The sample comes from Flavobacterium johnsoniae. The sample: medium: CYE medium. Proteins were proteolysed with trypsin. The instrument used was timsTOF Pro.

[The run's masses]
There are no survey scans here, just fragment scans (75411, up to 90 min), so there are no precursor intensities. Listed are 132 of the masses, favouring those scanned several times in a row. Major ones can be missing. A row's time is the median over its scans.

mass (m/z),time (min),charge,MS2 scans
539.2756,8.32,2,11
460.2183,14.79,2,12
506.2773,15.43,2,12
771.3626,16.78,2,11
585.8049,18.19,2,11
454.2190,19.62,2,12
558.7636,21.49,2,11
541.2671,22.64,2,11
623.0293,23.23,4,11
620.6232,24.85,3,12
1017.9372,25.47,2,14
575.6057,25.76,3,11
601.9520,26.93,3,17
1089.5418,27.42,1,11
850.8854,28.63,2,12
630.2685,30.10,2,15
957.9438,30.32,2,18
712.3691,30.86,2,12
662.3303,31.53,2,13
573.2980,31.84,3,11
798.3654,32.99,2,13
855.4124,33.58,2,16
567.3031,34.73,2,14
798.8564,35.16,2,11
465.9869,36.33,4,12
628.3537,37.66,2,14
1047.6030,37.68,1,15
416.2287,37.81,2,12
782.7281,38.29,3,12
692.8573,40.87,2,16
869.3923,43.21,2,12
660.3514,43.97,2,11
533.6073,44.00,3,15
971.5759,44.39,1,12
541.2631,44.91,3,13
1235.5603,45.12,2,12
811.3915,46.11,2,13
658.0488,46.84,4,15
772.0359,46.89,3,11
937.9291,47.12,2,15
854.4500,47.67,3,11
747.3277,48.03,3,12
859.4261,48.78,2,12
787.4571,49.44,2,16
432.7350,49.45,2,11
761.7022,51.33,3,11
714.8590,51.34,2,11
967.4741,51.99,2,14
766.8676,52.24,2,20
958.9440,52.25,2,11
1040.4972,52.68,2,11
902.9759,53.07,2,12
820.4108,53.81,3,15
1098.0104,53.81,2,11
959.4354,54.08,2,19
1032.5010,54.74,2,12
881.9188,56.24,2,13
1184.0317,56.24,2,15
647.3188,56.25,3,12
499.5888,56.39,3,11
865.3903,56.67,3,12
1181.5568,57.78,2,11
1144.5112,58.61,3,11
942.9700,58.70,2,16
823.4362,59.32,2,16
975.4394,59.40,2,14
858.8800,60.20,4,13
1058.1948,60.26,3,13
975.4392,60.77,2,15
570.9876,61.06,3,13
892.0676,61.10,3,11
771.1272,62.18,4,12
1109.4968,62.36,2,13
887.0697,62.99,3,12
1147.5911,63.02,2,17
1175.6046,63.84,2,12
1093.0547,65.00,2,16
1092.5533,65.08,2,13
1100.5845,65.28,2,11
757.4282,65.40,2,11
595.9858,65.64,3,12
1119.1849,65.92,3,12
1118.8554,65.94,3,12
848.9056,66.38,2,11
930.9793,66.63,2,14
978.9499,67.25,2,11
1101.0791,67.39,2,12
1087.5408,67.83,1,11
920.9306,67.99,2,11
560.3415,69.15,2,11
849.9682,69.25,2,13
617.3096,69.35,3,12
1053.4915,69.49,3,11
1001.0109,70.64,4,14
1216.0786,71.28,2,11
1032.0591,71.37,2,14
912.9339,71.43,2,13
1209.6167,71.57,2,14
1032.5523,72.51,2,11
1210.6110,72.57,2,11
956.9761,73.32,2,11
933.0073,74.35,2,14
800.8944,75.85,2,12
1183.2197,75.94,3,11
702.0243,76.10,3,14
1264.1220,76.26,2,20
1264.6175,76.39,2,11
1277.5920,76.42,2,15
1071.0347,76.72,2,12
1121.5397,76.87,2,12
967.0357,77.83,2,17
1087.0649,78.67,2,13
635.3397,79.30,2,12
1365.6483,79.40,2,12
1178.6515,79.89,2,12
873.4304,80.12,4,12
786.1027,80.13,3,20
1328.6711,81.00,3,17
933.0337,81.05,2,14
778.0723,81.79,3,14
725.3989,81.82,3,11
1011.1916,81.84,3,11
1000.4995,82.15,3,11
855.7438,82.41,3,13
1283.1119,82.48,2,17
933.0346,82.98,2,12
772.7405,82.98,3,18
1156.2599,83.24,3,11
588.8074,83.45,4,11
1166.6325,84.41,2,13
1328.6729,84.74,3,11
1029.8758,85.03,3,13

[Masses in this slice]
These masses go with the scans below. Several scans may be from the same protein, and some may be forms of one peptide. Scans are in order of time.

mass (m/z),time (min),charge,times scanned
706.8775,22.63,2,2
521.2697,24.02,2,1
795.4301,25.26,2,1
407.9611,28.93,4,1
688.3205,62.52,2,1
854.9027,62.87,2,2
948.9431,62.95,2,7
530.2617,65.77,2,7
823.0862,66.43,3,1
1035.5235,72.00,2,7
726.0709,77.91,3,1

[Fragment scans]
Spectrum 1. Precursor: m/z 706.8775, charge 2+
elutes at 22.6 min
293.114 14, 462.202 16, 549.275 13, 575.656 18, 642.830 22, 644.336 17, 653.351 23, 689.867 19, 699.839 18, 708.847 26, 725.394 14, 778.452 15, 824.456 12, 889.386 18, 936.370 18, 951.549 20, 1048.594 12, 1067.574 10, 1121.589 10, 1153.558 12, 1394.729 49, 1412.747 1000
Ion assignments:
653.35 y5
951.55 y8 +KVA
642.83 y11++ +SMD
462.20 b4
1153.56 b10
1412.75 precursor
Sequence: KSMDKVAYETLK, probability 0.90
Protein: Lipid/polyisoprenoid-binding YceI-like domain-containing protein (Fjoh_1780, A5FJ04)

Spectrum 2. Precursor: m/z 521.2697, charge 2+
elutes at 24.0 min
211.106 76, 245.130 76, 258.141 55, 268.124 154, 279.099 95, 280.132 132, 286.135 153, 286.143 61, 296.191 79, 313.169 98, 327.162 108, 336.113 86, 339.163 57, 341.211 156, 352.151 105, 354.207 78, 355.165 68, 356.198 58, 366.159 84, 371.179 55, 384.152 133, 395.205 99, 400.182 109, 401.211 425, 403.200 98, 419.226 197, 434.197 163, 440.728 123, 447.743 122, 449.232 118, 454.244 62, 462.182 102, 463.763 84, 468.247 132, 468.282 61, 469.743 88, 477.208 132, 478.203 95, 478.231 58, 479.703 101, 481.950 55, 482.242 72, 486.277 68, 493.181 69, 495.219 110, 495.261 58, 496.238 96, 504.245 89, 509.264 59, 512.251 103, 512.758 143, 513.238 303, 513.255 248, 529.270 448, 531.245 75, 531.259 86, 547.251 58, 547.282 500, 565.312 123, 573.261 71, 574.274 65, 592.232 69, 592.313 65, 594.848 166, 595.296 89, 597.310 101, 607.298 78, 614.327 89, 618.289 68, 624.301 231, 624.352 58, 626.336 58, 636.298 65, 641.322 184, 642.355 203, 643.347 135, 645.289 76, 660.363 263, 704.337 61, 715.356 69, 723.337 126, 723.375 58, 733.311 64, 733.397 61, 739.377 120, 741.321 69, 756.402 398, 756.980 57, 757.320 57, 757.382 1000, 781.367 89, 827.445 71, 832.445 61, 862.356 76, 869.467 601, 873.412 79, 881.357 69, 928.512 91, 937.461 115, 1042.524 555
Ion assignments:
401.21 y4
529.27 y5 +Q
642.36 y6 +L
756.40 y7 +N
869.47 y8 +L
463.76 y9++ +G
286.14 b3 +DGL
400.18 b4 +N
641.32 b6 +LQ
327.16 y3-NH3
512.25 y5-NH3
624.35 y6-H2O
313.17 y6-NH3++
739.38 y7-NH3
268.12 b3-H2O
495.26 b5-H2O
496.24 b5-NH3
624.30 b6-NH3
258.14 a3
512.76 precursor-NH3++
Sequence: DGLNLQGT[-18.0106]NK, probability 0.85
Protein: Lipid/polyisoprenoid-binding YceI-like domain-containing protein (Fjoh_1780, A5FJ04)

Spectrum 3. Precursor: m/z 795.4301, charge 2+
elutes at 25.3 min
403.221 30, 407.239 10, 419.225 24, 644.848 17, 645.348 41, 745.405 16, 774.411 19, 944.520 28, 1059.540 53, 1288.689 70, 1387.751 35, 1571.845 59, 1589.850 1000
Ion assignments:
419.23 y4
774.41 y7 +NLQ
944.52 y9 +GL
1059.54 y10 +D
1288.69 y12 +TK
644.85 y12++
1387.75 y13 +V
403.22 b4
1589.85 precursor
Sequence: TTVTKDGLNLQGTNK, probability 0.99
Protein: Lipid/polyisoprenoid-binding YceI-like domain-containing protein (Fjoh_1780, A5FJ04)

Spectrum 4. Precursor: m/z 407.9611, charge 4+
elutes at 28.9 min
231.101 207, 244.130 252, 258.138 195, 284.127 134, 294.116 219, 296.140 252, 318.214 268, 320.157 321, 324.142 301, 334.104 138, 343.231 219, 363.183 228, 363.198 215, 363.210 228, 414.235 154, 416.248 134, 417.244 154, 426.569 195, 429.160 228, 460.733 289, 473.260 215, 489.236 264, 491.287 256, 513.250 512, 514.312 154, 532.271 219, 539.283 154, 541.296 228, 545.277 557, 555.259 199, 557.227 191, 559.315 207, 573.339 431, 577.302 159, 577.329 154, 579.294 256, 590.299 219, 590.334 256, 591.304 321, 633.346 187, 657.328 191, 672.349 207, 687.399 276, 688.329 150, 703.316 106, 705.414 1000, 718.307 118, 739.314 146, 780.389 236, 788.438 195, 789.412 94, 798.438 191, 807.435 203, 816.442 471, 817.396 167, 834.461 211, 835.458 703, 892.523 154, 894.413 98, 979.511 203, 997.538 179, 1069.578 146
Ion assignments:
363.18 y3 +TDK
491.29 y4 +K
705.41 y6 +TL
834.46 y7 +E
997.54 y8 +Y
334.10 b3 +SMD
244.13 y2-H2O
687.40 y6-H2O
816.44 y7-H2O
979.51 y8-H2O
414.24 internal DKVA
Sequence: SMDKVAYETLKTDK, probability 0.90
Protein: Lipid/polyisoprenoid-binding YceI-like domain-containing protein (Fjoh_1780, A5FJ04)

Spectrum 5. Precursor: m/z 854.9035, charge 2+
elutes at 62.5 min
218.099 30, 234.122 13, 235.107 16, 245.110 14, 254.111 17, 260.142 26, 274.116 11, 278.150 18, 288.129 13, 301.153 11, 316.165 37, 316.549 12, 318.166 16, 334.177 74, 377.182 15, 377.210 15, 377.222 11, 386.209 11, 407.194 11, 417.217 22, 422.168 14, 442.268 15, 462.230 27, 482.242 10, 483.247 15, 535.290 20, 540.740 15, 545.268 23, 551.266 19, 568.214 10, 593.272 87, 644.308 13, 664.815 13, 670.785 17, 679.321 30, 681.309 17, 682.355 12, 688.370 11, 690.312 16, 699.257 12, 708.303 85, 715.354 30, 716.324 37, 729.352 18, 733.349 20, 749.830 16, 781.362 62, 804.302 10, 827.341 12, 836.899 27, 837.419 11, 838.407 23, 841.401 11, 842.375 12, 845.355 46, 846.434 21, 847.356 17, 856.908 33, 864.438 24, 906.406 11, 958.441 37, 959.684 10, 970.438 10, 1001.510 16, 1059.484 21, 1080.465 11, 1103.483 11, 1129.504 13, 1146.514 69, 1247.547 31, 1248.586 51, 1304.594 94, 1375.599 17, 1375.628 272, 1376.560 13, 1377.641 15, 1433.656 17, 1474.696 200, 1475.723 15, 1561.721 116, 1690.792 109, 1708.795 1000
Ion assignments:
278.15 y2 +MK
407.19 y3 +E
593.27 y4 +W
708.30 y5 +D
845.36 y6 +H
958.44 y7 +L
1059.48 y8 +T
1146.51 y9 +S
1247.55 y10 +T
1304.59 y11 +G
1375.63 y12 +A
1474.70 y13 +V
1561.72 y14 +S
781.36 y14++
235.11 b2 +FS
334.18 b3 +V
462.23 b5 +AG
864.44 b9
1001.51 b10 +H
716.32 b13++ +DWE
260.14 y2-H2O
827.34 y6-H2O
1129.50 y9-NH3
679.32 y12-H2O++
729.35 y13-NH3++
316.17 b3-H2O
545.27 b6-H2O
733.35 b8-H2O
846.43 b9-H2O
1708.80 precursor
568.21 internal HDWE
Sequence: FSVAGTSTLHDWEMK, probability 0.99
Protein: Lipid/polyisoprenoid-binding YceI-like domain-containing protein (Fjoh_1780, A5FJ04)

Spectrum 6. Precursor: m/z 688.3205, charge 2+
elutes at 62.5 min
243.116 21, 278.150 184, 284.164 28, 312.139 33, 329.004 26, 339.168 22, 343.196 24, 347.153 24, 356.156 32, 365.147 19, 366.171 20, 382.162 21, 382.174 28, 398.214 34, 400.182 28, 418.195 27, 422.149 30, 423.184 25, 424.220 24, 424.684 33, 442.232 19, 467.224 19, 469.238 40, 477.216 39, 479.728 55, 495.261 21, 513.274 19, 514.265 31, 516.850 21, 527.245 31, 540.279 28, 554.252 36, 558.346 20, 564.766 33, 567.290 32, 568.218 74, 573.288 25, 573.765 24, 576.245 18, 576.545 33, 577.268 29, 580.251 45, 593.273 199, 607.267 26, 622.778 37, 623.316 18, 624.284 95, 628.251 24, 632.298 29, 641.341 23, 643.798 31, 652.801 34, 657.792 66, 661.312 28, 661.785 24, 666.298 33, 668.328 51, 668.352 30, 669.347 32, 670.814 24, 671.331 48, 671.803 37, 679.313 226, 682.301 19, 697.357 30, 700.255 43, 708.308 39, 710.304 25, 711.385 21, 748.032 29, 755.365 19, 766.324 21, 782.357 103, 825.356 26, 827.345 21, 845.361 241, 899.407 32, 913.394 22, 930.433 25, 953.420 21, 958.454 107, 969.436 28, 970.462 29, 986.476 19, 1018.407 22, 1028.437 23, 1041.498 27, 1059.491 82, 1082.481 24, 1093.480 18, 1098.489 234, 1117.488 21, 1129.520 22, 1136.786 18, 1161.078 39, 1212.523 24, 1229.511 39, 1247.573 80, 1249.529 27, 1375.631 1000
Relative to scan 5, this peptide measures about 333.17 Da lighter. The peaks in common include scan 5's y2, y4, y5, y6, y7, y8 and y10. Moved by the same mass: that scan's b10 to 668.33 (b7 here).
Ion assignments:
278.15 y2 +MK
593.27 y4 +WE
708.31 y5 +D
845.36 y6 +H
423.18 y6++
958.45 y7 +L
479.73 y7++
1059.49 y8 +T
573.77 y9++ +S
1247.57 y10 +T
624.28 y10++
652.80 y11++ +G
418.20 b5
668.33 b7 +LH
969.44 b9 +DW
1098.49 b10 +E
1229.51 b11 +M
576.25 y4-NH3
827.35 y6-H2O
1041.50 y8-H2O
1129.52 y9-NH3
564.77 y9-H2O++
643.80 y11-H2O++
400.18 b5-H2O
513.27 b6-H2O
679.31 precursor-H2O++
1375.63 precursor
347.15 internal GTST
467.22 internal TLHD
568.22 internal HDWE
Sequence: AGTSTLHDWEMK, probability 0.99
Protein: Lipid/polyisoprenoid-binding YceI-like domain-containing protein (Fjoh_1780, A5FJ04)

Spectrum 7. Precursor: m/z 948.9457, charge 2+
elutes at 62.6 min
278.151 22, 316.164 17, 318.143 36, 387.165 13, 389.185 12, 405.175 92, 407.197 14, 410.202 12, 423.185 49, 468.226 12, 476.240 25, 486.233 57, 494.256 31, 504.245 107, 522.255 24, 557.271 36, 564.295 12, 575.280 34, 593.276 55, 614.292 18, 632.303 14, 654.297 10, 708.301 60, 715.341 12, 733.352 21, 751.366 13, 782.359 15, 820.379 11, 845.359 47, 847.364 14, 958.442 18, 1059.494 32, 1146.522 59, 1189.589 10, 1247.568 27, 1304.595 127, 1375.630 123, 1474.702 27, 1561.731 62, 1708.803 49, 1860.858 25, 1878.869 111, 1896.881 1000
Compared with scan 5, this peptide measures about 188.08 Da heavier. Recurring here: that scan's y6, y7, y8, y9, y10, y12, y13 and y14. Moved by the same mass: scan 5's b2 to 423.19 (b4 here), b3 to 522.26 (b5 here), b10 to 1189.59 (b12 here).
Ion assignments:
278.15 y2 +MK
407.20 y3 +E
593.28 y4 +W
708.30 y5 +D
845.36 y6 +H
958.44 y7 +L
1059.49 y8 +T
1146.52 y9 +S
1247.57 y10 +T
1375.63 y12 +AG
1474.70 y13 +V
1561.73 y14 +S
1708.80 y15 +F
423.19 b4
522.26 b5 +V
751.37 b8 +AGT
1189.59 b12
1304.60 b13 +D
389.19 y3-H2O
318.14 b3-H2O
405.18 b4-H2O
504.25 b5-H2O
575.28 b6-H2O
632.30 b7-H2O
733.35 b8-H2O
820.38 b9-H2O
494.26 a5
1896.88 precursor
Sequence: STFSVAGTSTLHDWEMK, probability 0.99
Protein: Lipid/polyisoprenoid-binding YceI-like domain-containing protein (Fjoh_1780, A5FJ04)

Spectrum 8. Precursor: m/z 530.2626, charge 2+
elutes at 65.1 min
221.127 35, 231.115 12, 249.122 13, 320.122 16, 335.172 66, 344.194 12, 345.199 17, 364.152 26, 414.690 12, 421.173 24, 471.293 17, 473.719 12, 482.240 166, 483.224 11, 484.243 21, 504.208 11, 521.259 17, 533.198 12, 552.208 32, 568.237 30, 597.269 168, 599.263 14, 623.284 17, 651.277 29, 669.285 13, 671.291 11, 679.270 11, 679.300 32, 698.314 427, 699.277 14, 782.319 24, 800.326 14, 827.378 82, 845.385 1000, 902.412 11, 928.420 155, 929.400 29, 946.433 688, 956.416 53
Ion assignments:
335.17 y3 +GMK
482.24 y4 +F
597.27 y5 +D
698.31 y6 +T
845.39 y7 +F
946.43 y8 +T
473.72 y8++
827.38 y7-H2O
928.42 y8-H2O
929.40 y8-NH3
344.19 b3-H2O
521.26 precursor-H2O++
221.13 internal TF-CO
249.12 internal TF
320.12 internal DFG
421.17 internal TDFG
Sequence: ITFTDFGMK, probability 0.99
Protein: Lipid/polyisoprenoid-binding YceI-like domain-containing protein (Fjoh_1780, A5FJ04)

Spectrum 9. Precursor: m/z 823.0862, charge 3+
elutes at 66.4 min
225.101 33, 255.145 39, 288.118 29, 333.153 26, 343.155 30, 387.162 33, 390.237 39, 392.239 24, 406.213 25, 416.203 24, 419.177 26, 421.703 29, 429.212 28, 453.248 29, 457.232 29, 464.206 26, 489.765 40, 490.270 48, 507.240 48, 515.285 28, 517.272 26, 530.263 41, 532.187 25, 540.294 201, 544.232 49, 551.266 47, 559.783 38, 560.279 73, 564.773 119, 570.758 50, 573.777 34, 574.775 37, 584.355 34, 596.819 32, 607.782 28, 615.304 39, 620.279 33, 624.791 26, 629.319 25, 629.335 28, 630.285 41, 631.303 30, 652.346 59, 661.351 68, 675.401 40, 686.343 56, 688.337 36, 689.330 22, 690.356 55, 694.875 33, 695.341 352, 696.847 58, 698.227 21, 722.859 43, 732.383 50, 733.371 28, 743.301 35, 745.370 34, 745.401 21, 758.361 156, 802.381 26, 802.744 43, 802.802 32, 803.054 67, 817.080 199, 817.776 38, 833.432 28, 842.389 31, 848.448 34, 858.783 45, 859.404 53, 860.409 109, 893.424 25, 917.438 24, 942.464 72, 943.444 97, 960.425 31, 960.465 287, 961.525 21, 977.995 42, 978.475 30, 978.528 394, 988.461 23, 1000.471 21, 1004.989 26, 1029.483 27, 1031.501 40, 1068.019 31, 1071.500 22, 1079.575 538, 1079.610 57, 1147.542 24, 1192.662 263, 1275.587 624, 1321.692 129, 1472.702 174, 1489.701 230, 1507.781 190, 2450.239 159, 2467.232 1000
Ion assignments:
390.24 y4
675.40 y7 +TIA
978.53 y10 +GT[-18.0106]Y
489.77 y10++
1079.58 y11 +T
540.29 y11++
1192.66 y12 +L
1321.69 y13 +E
661.35 y13++
1507.78 y14 +W
288.12 b3 +SAE
515.29 b5 +KV
629.32 b6 +N
758.36 b7 +E
859.40 b8 +T
960.47 b9 +T
573.78 b10++ +W
1275.59 b11 +E
1489.70 b13 +LT
745.37 b13++
1068.02 b20++
652.35 y13-H2O++
745.40 y14-H2O++
842.39 b8-NH3
421.70 b8-NH3++
942.46 b9-H2O
943.44 b9-NH3
564.77 b10-H2O++
1472.70 b13-NH3
817.08 precursor-H2O+++
2467.23 precursor
429.21 internal WEL
530.26 internal TWEL
490.27 y10++ iso1
Sequence: SAEKVNETTWELTGT[-18.0106]YTIAGVSK, probability 0.85
Protein: Lipid/polyisoprenoid-binding YceI-like domain-containing protein (Fjoh_1780, A5FJ04)

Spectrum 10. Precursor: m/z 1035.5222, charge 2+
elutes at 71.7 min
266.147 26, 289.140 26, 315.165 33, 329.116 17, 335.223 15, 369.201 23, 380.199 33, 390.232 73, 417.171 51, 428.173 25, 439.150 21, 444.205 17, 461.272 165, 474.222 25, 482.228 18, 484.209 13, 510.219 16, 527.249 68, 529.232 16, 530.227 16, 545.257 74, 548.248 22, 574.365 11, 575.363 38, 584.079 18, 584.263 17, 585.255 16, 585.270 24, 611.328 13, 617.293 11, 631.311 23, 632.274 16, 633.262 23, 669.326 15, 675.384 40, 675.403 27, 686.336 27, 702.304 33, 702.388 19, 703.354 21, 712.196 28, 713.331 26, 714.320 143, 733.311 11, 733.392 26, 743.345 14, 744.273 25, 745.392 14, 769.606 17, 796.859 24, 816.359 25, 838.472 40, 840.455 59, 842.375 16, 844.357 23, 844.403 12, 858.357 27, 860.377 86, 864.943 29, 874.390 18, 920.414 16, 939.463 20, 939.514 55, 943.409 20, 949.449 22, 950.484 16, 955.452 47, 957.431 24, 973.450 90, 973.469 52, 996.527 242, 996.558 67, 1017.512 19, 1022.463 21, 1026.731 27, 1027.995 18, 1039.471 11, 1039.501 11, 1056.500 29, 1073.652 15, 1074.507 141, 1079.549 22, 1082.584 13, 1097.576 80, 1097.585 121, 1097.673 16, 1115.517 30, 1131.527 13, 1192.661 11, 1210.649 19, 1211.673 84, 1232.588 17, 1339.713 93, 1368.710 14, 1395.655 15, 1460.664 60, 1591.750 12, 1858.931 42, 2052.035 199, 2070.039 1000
Ion assignments:
390.23 y4
461.27 y5 +A
574.37 y6 +I
675.40 y7 +T
838.47 y8 +Y
939.51 y9 +T
996.53 y10 +G
1097.59 y11 +T
1210.65 y12 +L
1339.71 y13 +E
444.21 b4
545.26 b5 +T
860.38 b7 +WE
973.47 b8 +L
1074.51 b9 +T
1131.53 b10 +G
1232.59 b11 +T
1395.66 b12 +Y
1192.66 y12-H2O
527.25 b5-H2O
713.33 b6-H2O
714.32 b6-NH3
842.38 b7-H2O
955.45 b8-H2O
1056.50 b9-H2O
1591.75 b14-H2O
315.17 a3
2070.04 precursor
Sequence: VNETTWELTGTYTIAGVSK, probability 0.99
Protein: Lipid/polyisoprenoid-binding YceI-like domain-containing protein (Fjoh_1780, A5FJ04)

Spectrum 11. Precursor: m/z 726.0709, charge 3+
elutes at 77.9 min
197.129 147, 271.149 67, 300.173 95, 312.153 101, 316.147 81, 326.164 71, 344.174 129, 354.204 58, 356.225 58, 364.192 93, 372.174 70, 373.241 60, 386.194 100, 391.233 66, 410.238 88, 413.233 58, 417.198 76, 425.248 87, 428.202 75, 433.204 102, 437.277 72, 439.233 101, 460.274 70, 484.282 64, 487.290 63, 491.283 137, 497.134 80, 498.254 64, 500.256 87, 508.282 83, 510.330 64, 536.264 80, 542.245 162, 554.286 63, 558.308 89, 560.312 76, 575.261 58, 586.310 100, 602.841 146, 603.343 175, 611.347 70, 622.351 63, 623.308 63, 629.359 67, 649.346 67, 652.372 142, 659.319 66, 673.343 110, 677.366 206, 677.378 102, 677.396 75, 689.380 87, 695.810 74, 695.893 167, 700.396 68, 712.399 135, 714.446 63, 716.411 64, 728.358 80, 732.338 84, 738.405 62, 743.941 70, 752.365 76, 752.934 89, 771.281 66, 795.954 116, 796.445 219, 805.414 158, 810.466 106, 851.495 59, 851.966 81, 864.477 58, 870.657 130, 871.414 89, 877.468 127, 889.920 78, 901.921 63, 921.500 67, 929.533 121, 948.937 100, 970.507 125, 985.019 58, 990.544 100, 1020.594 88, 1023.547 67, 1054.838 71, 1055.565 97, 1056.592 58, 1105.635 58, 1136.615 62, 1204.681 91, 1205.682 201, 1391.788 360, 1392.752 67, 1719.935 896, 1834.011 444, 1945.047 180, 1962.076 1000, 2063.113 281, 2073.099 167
Ion assignments:
491.28 y4
677.38 y6 +SV
877.47 y8 +AE
439.23 y8++
990.54 y9 +L
1204.68 y11 +TL
602.84 y11++
652.37 y12++ +V
695.89 y13++ +S
795.95 y15++ +SL
1719.94 y16 +E
1962.08 y18 +EI
2063.11 y19 +T
586.31 b5
673.34 b6 +S
851.97 y16-NH3++
1945.05 y18-NH3
1023.55 y19-NH3++
197.13 b2-H2O
1055.57 b10-H2O
372.17 internal EIE
417.20 internal ESLS
603.34 y11++ iso1
Sequence: LTEIESLSVTLLAESVKSEK, probability 0.99
Protein: Lipid/polyisoprenoid-binding YceI-like domain-containing protein (Fjoh_1780, A5FJ04)

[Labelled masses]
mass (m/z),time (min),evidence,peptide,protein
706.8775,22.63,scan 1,KSMDKVAYETLK,Lipid/polyisoprenoid-binding YceI-like domain-containing protein (A5FJ04)
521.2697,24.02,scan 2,DGLNLQGT[-18.0106]NK,Lipid/polyisoprenoid-binding YceI-like domain-containing protein (A5FJ04)
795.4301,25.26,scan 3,TTVTKDGLNLQGTNK,Lipid/polyisoprenoid-binding YceI-like domain-containing protein (A5FJ04)
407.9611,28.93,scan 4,SMDKVAYETLKTDK,Lipid/polyisoprenoid-binding YceI-like domain-containing protein (A5FJ04)
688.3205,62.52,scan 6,AGTSTLHDWEMK,Lipid/polyisoprenoid-binding YceI-like domain-containing protein (A5FJ04)
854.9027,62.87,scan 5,FSVAGTSTLHDWEMK,Lipid/polyisoprenoid-binding YceI-like domain-containing protein (A5FJ04)
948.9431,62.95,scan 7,STFSVAGTSTLHDWEMK,Lipid/polyisoprenoid-binding YceI-like domain-containing protein (A5FJ04)
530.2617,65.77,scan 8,ITFTDFGMK,Lipid/polyisoprenoid-binding YceI-like domain-containing protein (A5FJ04)
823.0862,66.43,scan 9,SAEKVNETTWELTGT[-18.0106]YTIAGVSK,Lipid/polyisoprenoid-binding YceI-like domain-containing protein (A5FJ04)
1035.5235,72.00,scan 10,VNETTWELTGTYTIAGVSK,Lipid/polyisoprenoid-binding YceI-like domain-containing protein (A5FJ04)
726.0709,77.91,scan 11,LTEIESLSVTLLAESVKSEK,Lipid/polyisoprenoid-binding YceI-like domain-containing protein (A5FJ04)

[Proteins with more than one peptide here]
- Scans 1, 2, 3, 4, 5, 6, 7, 8, 9, 10 and 11: 11 peptides of Lipid/polyisoprenoid-binding YceI-like domain-containing protein (Fjoh_1780, A5FJ04). These scans cover residues 37-53, 70-104, 114-136 and 144-167 of its 192 residues.